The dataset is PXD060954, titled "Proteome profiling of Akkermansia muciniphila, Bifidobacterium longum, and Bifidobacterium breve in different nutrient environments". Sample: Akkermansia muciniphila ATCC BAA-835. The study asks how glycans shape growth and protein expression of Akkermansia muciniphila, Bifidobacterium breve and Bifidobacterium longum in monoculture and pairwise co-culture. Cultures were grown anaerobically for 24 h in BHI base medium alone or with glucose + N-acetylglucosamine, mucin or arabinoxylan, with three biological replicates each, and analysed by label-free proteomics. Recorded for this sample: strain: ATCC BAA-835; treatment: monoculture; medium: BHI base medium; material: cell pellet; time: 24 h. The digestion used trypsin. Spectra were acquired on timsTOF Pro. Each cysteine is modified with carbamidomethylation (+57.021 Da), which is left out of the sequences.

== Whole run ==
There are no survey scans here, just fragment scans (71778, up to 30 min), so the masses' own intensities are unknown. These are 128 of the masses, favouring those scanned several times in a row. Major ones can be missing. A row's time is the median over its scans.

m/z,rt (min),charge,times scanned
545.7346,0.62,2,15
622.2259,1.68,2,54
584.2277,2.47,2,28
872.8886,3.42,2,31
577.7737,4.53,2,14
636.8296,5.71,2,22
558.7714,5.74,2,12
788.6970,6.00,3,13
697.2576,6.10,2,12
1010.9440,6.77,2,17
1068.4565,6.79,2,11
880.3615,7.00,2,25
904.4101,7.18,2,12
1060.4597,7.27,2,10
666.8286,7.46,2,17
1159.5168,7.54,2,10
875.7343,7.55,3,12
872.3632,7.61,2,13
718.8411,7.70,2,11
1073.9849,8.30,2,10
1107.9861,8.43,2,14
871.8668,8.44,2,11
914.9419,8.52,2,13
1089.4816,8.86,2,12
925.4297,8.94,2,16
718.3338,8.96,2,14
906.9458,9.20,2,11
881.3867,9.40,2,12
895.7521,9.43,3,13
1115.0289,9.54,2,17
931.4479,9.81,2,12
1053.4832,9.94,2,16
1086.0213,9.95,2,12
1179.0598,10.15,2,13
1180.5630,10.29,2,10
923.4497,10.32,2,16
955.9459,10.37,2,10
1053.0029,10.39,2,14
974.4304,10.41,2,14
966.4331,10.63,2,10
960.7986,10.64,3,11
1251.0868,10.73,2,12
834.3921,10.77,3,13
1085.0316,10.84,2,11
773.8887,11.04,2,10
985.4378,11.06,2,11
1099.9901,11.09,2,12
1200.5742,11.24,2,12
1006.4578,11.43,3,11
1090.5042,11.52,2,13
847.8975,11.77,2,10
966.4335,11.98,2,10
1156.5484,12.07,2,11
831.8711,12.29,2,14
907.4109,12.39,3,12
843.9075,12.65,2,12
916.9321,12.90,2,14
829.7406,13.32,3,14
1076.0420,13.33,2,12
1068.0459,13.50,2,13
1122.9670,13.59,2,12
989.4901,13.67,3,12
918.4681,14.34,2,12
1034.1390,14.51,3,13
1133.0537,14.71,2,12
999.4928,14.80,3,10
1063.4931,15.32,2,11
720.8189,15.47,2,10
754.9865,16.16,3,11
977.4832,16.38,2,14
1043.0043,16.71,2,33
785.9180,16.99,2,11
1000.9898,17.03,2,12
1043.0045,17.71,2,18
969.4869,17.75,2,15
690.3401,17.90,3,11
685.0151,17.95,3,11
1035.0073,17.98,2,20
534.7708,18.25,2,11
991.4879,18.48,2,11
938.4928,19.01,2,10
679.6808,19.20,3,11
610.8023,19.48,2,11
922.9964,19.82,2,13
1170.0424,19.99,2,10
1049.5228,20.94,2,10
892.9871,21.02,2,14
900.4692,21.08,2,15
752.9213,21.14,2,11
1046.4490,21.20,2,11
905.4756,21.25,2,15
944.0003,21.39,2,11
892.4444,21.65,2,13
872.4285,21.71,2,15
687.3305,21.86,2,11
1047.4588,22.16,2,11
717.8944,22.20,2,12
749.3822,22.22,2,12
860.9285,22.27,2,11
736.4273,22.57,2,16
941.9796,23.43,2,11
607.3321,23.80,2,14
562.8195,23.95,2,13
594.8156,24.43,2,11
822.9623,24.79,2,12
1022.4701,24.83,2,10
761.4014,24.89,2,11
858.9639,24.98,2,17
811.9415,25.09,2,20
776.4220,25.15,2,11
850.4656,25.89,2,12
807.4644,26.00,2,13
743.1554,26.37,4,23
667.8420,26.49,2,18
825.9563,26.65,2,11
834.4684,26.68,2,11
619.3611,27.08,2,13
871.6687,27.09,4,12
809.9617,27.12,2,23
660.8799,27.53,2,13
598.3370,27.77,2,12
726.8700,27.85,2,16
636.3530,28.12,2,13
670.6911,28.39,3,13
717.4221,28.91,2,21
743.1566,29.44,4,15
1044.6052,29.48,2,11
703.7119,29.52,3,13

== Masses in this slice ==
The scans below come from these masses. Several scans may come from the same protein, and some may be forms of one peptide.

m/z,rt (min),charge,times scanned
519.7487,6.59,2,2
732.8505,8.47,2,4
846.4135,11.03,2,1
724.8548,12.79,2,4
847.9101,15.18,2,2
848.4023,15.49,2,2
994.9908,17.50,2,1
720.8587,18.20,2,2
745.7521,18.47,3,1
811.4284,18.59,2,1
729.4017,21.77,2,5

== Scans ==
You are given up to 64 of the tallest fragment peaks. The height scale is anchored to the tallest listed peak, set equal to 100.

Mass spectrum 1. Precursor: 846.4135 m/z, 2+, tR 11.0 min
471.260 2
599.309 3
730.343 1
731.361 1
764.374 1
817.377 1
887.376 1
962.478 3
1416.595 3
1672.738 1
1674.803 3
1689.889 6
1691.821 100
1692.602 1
Ion assignments: 764.37 (y8); 962.48 (y10 +PT); 471.26 (b4); 599.31 (b5 +Q); 730.34 (b6 +M); 1691.82 (parent)
Top hit: DKNIQMPTASSSGEVK, good

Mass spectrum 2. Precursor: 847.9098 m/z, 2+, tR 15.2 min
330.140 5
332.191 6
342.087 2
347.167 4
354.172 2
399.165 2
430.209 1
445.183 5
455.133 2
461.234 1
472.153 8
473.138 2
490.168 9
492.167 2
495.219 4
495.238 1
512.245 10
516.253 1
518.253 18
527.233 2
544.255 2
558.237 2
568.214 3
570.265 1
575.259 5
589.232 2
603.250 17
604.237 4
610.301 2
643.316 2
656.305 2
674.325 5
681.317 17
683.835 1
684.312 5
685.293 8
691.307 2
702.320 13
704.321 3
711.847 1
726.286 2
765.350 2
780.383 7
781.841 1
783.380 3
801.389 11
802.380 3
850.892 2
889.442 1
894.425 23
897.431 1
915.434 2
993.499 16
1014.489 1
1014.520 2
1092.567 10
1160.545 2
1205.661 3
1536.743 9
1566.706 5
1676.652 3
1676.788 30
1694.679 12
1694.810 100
Ion assignments: 332.19 (y4); 461.23 (y5 +E); 518.25 (y6 +G); 681.32 (y7 +Y); 780.38 (y8 +V); 894.43 (y9 +N); 993.50 (y10 +V); 1092.57 (y11 +V); 1205.66 (y12 +I); 711.85 (y14++ +GC); 1536.74 (y15 +N); 330.14 (b4); 490.17 (b5 +C); 603.25 (b6 +I); 702.32 (b7 +V); 801.39 (b8 +V); 915.43 (b9 +N); 1014.49 (b10 +V); 472.15 (b5-H2O); 473.14 (b5-NH3); 684.31 (b7-H2O); 685.29 (b7-NH3); 783.38 (b8-H2O); 897.43 (b9-H2O); 1160.55 (b11-NH3); 575.26 (a6); 674.33 (a7); 1694.81 (parent); 430.21 (int(GCIV)); 445.18 (int(NGCI))
Top hit: SANGCIVVNVYGEGAGK, firm

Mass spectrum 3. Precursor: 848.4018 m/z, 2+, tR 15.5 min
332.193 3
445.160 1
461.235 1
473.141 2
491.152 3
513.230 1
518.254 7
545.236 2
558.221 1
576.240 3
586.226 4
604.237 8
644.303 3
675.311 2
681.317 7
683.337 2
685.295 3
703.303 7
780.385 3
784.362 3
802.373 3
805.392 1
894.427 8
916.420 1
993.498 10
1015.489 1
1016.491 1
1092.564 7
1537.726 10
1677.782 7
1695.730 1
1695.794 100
Compared with scan 2, the neutral mass is about 0.98 Da heavier. The peaks in common include scan 2's y4, y5, y6, y7, y8, y9, y10 and y11. Shifted by that mass: scan 2's b5 to 491.15, b6 to 604.24, b7 to 703.30, b8 to 802.37, b9 to 916.42.
Ion assignments: 332.19 (y4); 461.24 (y5 +E); 518.25 (y6 +G); 681.32 (y7 +Y); 780.39 (y8 +V); 894.43 (y9 +N); 993.50 (y10 +V); 1092.56 (y11 +V); 683.34 (y13++ +CI); 1537.73 (y15 +N(deam)G); 491.15 (b5); 604.24 (b6 +I); 703.30 (b7 +V); 802.37 (b8 +V); 916.42 (b9 +N); 1015.49 (b10 +V); 473.14 (b5-H2O); 586.23 (b6-H2O); 685.30 (b7-H2O); 784.36 (b8-H2O); 576.24 (a6); 675.31 (a7); 1695.79 (parent); 1016.49 (b10 iso1)
Top hit: SAN(deam)GCIVVNVYGEGAGK, firm

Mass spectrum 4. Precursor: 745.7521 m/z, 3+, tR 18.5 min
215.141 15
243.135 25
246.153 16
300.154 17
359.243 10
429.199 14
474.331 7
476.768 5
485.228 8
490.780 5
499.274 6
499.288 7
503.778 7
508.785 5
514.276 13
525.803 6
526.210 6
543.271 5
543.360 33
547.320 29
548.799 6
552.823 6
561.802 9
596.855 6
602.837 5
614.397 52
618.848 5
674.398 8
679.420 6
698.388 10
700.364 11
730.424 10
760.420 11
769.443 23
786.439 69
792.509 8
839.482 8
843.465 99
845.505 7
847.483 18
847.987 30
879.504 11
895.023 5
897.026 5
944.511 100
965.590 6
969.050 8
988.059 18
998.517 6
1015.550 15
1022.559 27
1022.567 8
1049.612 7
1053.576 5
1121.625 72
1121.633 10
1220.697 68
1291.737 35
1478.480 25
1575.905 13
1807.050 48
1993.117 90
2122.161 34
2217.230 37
Ion assignments: 246.15 (y2 +AR); 359.24 (y3 +I); 543.36 (y5 +AL); 614.40 (y6 +A); 786.44 (y8 +GD); 843.47 (y9 +G); 944.51 (y10 +T); 1015.55 (y11 +A); 769.44 (y16++); 847.48 (y18++ +GV); 1807.05 (y19 +L); 1993.12 (y21 +GE); 2122.16 (y22 +E); 243.14 (b2 +LE); 300.15 (b3 +G); 429.20 (b4 +E); 1022.56 (b10); 1121.63 (b11 +V); 1220.70 (b12 +V); 1291.74 (b13 +A); 998.52 (y11-NH3); 499.27 (y11-H2O++); 895.02 (y19-H2O++); 988.06 (y21-H2O++); 215.14 (a2); 847.99 (y18++ iso1)
Top hit: LEGELGVRPAVVATGGDAALIAR, firm

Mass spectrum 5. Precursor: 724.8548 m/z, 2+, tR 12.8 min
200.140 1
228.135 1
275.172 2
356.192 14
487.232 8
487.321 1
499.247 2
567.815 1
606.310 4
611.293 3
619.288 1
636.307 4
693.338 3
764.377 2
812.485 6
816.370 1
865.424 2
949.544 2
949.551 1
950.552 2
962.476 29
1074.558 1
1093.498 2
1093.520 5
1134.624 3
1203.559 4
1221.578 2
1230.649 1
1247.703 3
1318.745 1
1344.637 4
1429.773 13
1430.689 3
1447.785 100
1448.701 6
Against scan 1, this peptide measures about 243.12 Da lighter. Recurring here: scan 1's y8 and y10. Moved by the same mass: scan 1's b5 to 356.19 (b3 here), b6 to 487.23 (b4 here).
Ion assignments: 606.31 (y6); 693.34 (y7 +S); 764.38 (y8 +A); 865.42 (y9 +T); 962.48 (y10 +P); 1093.52 (y11 +M); 1221.58 (y12 +Q); 611.29 (y12++); 228.14 (b2 +NI); 356.19 (b3 +Q); 487.23 (b4 +M); 1203.56 (y12-H2O); 200.14 (a2); 1448.70 (parent)
Top hit: NIQMPTASSSGEVK, firm
Further peaks fit a co-eluting peptide: EALGQHPVEIVGAK, charge 2, m/z 724.40; its peaks: 275.17 (y3); 487.32 (y5); 499.25 (b5); 636.31 (b6); 812.49 (y8); 949.54 (y9); 1074.56 (b10); 1134.62 (y11); 1230.65 (b12); 1247.70 (y12); 1318.75 (y13)

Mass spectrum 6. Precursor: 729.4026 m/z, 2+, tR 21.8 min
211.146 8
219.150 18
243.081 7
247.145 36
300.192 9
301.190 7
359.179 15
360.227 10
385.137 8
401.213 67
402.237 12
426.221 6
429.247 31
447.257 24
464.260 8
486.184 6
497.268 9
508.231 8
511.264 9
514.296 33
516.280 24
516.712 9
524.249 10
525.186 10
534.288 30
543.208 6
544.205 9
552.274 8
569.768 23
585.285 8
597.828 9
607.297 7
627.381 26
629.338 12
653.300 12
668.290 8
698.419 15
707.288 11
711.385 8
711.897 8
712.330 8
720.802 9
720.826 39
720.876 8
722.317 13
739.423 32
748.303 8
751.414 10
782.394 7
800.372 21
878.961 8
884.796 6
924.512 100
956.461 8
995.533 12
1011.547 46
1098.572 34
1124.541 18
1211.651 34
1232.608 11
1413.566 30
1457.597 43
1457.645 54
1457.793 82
Ion assignments: 401.21 (y3 +PER); 514.30 (y4 +L); 627.38 (y5 +L); 698.42 (y6 +A); 924.51 (y8 +PE); 1011.55 (y9 +S); 1098.57 (y10 +S); 1211.65 (y11 +L); 247.15 (b2 +FV); 360.23 (b3 +L); 447.26 (b4 +S); 534.29 (b5 +S); 497.27 (y4-NH3); 597.83 (y11-NH3++); 429.25 (b4-H2O); 516.28 (b5-H2O); 219.15 (a2); 720.88 (parent-NH3++); 1457.79 (parent); 300.19 (int(VLS))
Top hit: FVLSSPEALLPER, firm

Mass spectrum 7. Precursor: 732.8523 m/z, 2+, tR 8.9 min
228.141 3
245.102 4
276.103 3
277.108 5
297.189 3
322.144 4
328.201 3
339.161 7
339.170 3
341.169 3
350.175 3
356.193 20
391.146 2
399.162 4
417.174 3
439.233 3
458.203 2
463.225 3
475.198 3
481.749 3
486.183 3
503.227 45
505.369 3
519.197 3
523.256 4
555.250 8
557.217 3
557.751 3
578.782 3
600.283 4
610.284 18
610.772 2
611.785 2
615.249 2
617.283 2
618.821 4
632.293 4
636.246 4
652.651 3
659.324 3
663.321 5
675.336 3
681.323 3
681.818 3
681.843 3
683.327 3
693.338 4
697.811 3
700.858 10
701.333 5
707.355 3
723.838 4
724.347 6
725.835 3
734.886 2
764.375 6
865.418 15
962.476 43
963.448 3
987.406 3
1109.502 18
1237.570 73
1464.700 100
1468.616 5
Relative to scan 5, this peptide measures about 16.00 Da heavier. Shared peaks include scan 5's b3, y7, y8, y9 and y10. Moved by the same mass: scan 5's b4 to 503.23, y11 to 1109.50, y12 to 1237.57.
Ion assignments: 693.34 (y7); 764.38 (y8 +A); 865.42 (y9 +T); 962.48 (y10 +P); 481.75 (y10++); 1109.50 (y11 +M(ox)); 555.25 (y11++); 1237.57 (y12 +Q); 356.19 (b3 +NIQ); 503.23 (b4 +M(ox)); 600.28 (b5 +P); 701.33 (b6 +T); 675.34 (y7-H2O); 523.26 (y11-CH4SO++); 610.28 (y12-H2O++); 610.77 (y12-NH3++); 339.17 (b3-NH3); 683.33 (b6-H2O); 328.20 (a3); 723.84 (parent-H2O++); 724.35 (parent-NH3++); 1464.70 (parent); 276.10 (int(QM(ox)))
Top hit: NIQM(ox)PTASSSGEVK, good

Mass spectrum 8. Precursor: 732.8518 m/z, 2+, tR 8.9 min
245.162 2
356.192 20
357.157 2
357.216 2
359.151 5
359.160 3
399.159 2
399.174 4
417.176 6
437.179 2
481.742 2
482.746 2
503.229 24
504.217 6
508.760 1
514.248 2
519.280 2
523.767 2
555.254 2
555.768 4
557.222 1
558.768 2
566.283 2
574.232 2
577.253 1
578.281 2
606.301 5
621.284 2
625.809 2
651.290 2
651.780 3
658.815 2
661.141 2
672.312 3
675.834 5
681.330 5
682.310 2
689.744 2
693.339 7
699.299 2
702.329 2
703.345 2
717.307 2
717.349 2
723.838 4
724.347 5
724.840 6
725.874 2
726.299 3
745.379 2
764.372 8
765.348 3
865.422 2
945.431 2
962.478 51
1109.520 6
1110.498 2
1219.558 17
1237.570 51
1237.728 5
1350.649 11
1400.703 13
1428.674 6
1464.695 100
Same precursor as scan 7 and at about the same time. Shared peaks include that scan's y7, y8, y9, y10, y10++, y11, y11++ and y12.
Ion assignments: 519.28 (y5); 606.30 (y6 +S); 693.34 (y7 +S); 764.37 (y8 +A); 865.42 (y9 +T); 962.48 (y10 +P); 481.74 (y10++); 1109.52 (y11 +M(ox)); 555.25 (y11++); 1237.57 (y12 +Q); 1350.65 (y13 +I); 675.83 (y13++); 356.19 (b3 +NIQ); 503.23 (b4 +M(ox)); 357.22 (y3-H2O); 1219.56 (y12-H2O); 723.84 (parent-H2O++); 724.35 (parent-NH3++); 1464.70 (parent)
Top hit: NIQM(ox)PTASSSGEVK, firm

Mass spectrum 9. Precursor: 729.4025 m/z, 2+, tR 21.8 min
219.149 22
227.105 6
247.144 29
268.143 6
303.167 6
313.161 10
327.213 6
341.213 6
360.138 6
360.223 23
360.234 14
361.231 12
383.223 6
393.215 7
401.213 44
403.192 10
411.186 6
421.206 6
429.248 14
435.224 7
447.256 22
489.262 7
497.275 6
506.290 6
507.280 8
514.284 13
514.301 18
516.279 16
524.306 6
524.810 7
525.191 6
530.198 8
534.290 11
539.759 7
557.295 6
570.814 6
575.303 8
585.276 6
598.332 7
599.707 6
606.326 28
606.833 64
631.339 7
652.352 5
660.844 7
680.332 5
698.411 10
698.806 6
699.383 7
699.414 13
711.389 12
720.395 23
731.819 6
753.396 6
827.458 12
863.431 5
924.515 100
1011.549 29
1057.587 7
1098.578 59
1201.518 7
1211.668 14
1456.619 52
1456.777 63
Same precursor as scan 6 and at about the same time. Recurring here: that scan's b5, y3, y4, y6, y8, y9, y10 and y11.
Ion assignments: 401.21 (y3 +PER); 514.30 (y4 +L); 698.41 (y6 +AL); 827.46 (y7 +E); 924.52 (y8 +P); 1011.55 (y9 +S); 1098.58 (y10 +S); 1211.67 (y11 +L); 606.33 (y11++); 247.14 (b2 +FV); 360.22 (b3 +L); 447.26 (b4 +S); 534.29 (b5 +S); 631.34 (b6 +P); 1057.59 (b10); 497.28 (y4-NH3); 429.25 (b4-H2O); 516.28 (b5-H2O); 219.15 (a2); 720.40 (parent-H2O++); 524.31 (int(PEALL))
Top hit: FVLSSPEALLPER, firm

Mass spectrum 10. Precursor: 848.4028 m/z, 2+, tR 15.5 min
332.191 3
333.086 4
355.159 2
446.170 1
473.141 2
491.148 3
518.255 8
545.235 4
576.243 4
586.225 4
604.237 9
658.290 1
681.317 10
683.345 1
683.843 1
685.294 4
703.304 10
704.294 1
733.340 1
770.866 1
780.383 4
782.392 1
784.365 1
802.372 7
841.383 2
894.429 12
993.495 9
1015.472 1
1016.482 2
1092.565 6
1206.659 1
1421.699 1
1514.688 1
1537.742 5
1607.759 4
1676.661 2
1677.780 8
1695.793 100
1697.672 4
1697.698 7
Same precursor as scan 3 and at about the same time. Recurring here: that scan's y4, y6, y7, y8, y9, y10, y11 and y13++.
Ion assignments: 332.19 (y4); 518.26 (y6 +GE); 681.32 (y7 +Y); 780.38 (y8 +V); 894.43 (y9 +N); 993.50 (y10 +V); 1092.57 (y11 +V); 683.35 (y13++ +CI); 491.15 (b5); 604.24 (b6 +I); 703.30 (b7 +V); 802.37 (b8 +V); 1015.47 (b10 +NV); 473.14 (b5-H2O); 586.23 (b6-H2O); 685.29 (b7-H2O); 784.37 (b8-H2O); 576.24 (a6); 1695.79 (parent); 333.09 (int(N(deam)GC)); 446.17 (int(N(deam)GCI)); 683.84 (y13++ iso1); 1016.48 (b10 iso1)
Top hit: SAN(deam)GCIVVNVYGEGAGK, good

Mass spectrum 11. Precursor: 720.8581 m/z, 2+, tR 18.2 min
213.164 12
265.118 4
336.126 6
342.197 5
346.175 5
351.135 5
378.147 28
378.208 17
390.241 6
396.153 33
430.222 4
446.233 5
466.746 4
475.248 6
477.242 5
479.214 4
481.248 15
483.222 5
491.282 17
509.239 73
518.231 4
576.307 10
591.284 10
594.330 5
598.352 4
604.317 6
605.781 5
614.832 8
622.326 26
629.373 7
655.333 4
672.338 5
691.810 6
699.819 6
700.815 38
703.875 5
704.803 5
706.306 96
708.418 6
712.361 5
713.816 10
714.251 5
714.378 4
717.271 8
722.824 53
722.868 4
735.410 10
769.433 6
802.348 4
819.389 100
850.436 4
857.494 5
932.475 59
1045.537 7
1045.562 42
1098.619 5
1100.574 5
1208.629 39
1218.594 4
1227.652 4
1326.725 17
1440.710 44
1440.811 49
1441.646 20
Ion assignments: 477.24 (y4); 591.28 (y5 +N); 706.31 (y6 +D); 819.39 (y7 +I); 932.48 (y8 +L); 466.75 (y8++); 1045.56 (y9 +L); 1208.63 (y10 +Y); 655.33 (y11++ +T); 396.15 (b3 +MTY); 509.24 (b4 +L); 622.33 (b5 +L); 735.41 (b6 +I); 850.44 (b7 +D); 378.15 (b3-H2O); 604.32 (b5-H2O); 481.25 (a4); 594.33 (a5); 1440.71 (parent); 265.12 (int(TY)); 390.24 (int(YLL)); 491.28 (int(TYLL))
Top hit: MTYLLIDNSNTR, firm

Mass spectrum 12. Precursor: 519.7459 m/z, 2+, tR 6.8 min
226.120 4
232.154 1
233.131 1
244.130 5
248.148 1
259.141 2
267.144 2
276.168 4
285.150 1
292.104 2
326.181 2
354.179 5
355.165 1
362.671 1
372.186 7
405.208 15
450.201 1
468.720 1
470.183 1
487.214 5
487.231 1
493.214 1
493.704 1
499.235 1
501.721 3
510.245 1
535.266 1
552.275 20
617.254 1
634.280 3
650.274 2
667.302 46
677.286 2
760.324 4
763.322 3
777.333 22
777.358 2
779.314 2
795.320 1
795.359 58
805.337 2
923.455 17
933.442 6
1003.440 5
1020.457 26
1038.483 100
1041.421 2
Ion assignments: 276.17 (y2 +TR); 405.21 (y3 +E); 552.28 (y4 +F); 667.30 (y5 +D); 795.36 (y6 +Q); 923.46 (y7 +K); 244.13 (b2 +DK); 372.19 (b3 +Q); 487.21 (b4 +D); 634.28 (b5 +F); 763.32 (b6 +E); 259.14 (y2-NH3); 650.27 (y5-NH3); 226.12 (b2-H2O); 354.18 (b3-H2O); 470.18 (b4-NH3); 617.25 (b5-NH3); 1038.48 (parent)
Top hit: DKQDFETR, firm

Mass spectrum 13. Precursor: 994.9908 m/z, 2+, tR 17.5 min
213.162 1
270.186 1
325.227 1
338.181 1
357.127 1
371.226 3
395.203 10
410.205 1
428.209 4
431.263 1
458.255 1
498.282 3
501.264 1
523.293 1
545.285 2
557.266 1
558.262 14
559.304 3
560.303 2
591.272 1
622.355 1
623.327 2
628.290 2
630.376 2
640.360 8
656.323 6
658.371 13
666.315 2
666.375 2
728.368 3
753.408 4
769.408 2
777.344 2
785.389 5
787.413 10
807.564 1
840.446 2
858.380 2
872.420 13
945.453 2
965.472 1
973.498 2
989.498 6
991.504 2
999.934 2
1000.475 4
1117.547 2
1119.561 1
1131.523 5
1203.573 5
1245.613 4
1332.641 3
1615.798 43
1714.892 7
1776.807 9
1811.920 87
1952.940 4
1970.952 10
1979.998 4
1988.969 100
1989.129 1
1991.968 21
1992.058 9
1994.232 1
Ion assignments: 338.18 (y2 +YR); 395.20 (y3 +G); 558.26 (y4 +Y); 728.37 (y6 +AV); 785.39 (y7 +G); 872.42 (y8 +S); 1000.48 (y9 +Q); 1131.52 (y10 +M); 1776.81 (y17); 945.45 (y18++ +I); 213.16 (b2 +VI); 371.23 (b4 +GT); 458.26 (b5 +S); 559.30 (b6 +T); 658.37 (b7 +V); 787.41 (b8 +E); 989.50 (b10 +AM); 1117.55 (b11 +Q); 1332.64 (b14 +SGA); 557.27 (y10-H2O++); 640.36 (b7-H2O); 769.41 (b8-H2O); 840.45 (b9-H2O); 630.38 (a7); 1988.97 (parent); 560.30 (b6 iso1)
Top hit: VIGTSTVEAMQSGAVYGYR, firm

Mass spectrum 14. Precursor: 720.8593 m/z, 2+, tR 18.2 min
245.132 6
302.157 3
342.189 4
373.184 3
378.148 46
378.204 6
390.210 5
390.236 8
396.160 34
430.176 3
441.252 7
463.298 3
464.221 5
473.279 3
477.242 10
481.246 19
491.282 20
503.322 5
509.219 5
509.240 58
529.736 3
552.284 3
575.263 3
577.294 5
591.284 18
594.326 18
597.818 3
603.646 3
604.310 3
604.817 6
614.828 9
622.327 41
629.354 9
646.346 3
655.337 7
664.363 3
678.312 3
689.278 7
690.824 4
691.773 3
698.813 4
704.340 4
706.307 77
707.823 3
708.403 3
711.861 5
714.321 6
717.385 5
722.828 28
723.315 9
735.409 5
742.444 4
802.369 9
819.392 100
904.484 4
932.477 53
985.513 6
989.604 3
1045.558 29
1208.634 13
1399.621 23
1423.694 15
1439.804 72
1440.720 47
The same precursor as scan 11 and at about the same time. Shared peaks include that scan's y4, y5, y6, y7, y8, y9, y10 and y11++.
Ion assignments: 390.21 (y3 +NTR); 477.24 (y4 +S); 591.28 (y5 +N); 706.31 (y6 +D); 819.39 (y7 +I); 932.48 (y8 +L); 1045.56 (y9 +L); 1208.63 (y10 +Y); 604.82 (y10++); 655.34 (y11++ +T); 396.16 (b3 +MTY); 509.24 (b4 +L); 622.33 (b5 +L); 735.41 (b6 +I); 373.18 (y3-NH3); 689.28 (y6-NH3); 802.37 (y7-NH3); 646.35 (y11-H2O++); 378.15 (b3-H2O); 604.31 (b5-H2O); 481.25 (a4); 711.86 (parent-H2O++); 1440.72 (parent); 378.20 (int(TYL)); 390.24 (int(YLL)); 491.28 (int(TYLL)); 503.32 (int(YLLI))
Top hit: MTYLLIDNSNTR, firm

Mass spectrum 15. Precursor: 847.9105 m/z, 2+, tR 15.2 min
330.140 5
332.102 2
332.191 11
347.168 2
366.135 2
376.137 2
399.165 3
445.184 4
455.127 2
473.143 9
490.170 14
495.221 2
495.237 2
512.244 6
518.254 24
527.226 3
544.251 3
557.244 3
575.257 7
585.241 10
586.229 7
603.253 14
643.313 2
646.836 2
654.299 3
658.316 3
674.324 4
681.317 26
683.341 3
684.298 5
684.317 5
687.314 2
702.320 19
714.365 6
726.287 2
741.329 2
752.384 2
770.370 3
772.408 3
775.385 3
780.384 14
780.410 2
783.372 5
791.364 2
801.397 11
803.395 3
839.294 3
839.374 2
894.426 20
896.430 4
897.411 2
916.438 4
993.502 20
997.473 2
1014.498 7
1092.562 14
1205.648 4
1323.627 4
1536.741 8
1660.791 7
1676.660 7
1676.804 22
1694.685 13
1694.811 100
Same precursor as scan 2 and at about the same time. Shared peaks include that scan's y6, y7, y8, y9, y10, y11, y12 and y15.
Ion assignments: 332.19 (y4); 518.25 (y6 +GE); 681.32 (y7 +Y); 780.38 (y8 +V); 894.43 (y9 +N); 993.50 (y10 +V); 1092.56 (y11 +V); 1205.65 (y12 +I); 683.34 (y13++ +C); 1536.74 (y15 +NG); 330.14 (b4); 490.17 (b5 +C); 603.25 (b6 +I); 702.32 (b7 +V); 1014.50 (b10 +VNV); 473.14 (b5-NH3); 585.24 (b6-H2O); 586.23 (b6-NH3); 783.37 (b8-H2O); 997.47 (b10-NH3); 575.26 (a6); 674.32 (a7); 1694.81 (parent); 332.10 (int(NGC)); 445.18 (int(NGCI))
Top hit: SANGCIVVNVYGEGAGK, firm

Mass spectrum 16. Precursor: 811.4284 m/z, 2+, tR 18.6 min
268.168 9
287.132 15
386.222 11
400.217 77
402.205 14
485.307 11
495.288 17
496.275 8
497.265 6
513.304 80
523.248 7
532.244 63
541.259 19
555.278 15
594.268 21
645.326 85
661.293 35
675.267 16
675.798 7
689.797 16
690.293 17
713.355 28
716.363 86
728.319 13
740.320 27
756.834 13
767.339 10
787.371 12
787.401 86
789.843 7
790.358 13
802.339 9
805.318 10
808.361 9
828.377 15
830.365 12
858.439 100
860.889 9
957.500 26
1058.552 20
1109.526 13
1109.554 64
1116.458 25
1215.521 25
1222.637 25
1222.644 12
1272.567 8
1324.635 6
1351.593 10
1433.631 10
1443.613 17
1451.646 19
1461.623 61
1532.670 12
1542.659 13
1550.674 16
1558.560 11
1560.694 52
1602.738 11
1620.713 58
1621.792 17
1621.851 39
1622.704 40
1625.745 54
Ion assignments: 713.36 (y6); 828.38 (y7 +D); 1109.55 (y10 +PAI); 555.28 (y10++); 1222.64 (y11 +L); 287.13 (b3 +NTA); 400.22 (b4 +L); 513.30 (b5 +L); 495.29 (b5-H2O); 496.28 (b5-NH3); 485.31 (a5); 1621.85 (parent)
Top hit: NTALLPAIDPQEPSR, good

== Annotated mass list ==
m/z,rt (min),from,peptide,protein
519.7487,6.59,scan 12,DKQDFETR,Biopolymer transporter ExbD (B2UP15)
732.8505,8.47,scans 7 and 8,NIQM(ox)PTASSSGEVK,Biopolymer transporter ExbD (B2UP15)
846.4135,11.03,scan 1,DKNIQMPTASSSGEVK,Biopolymer transporter ExbD (B2UP15)
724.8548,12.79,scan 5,NIQMPTASSSGEVK,Biopolymer transporter ExbD (B2UP15)
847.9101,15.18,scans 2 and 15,SANGCIVVNVYGEGAGK,Biopolymer transporter ExbD (B2UP15)
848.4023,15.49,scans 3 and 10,SAN(deam)GCIVVNVYGEGAGK,Biopolymer transporter ExbD (B2UP15)
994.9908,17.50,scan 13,VIGTSTVEAMQSGAVYGYR,coaX
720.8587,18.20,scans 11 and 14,MTYLLIDNSNTR,coaX
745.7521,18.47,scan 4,LEGELGVRPAVVATGGDAALIAR,coaX
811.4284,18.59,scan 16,NTALLPAIDPQEPSR,coaX
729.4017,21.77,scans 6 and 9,FVLSSPEALLPER,coaX

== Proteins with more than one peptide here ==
- Scans 1, 2, 3, 5, 7, 8, 10, 12 and 15: 4 peptides of Biopolymer transporter ExbD (Amuc_0547, B2UP15). These scans cover residues 45-77 and 115-122 of its 168 residues.
- Scans 4, 6, 9, 11, 13, 14 and 16: 5 peptides of Type III pantothenate kinase (coaX, B2UQS1). These scans cover residues 1-12, 15-27, 152-185 and 195-217 of its 242 residues.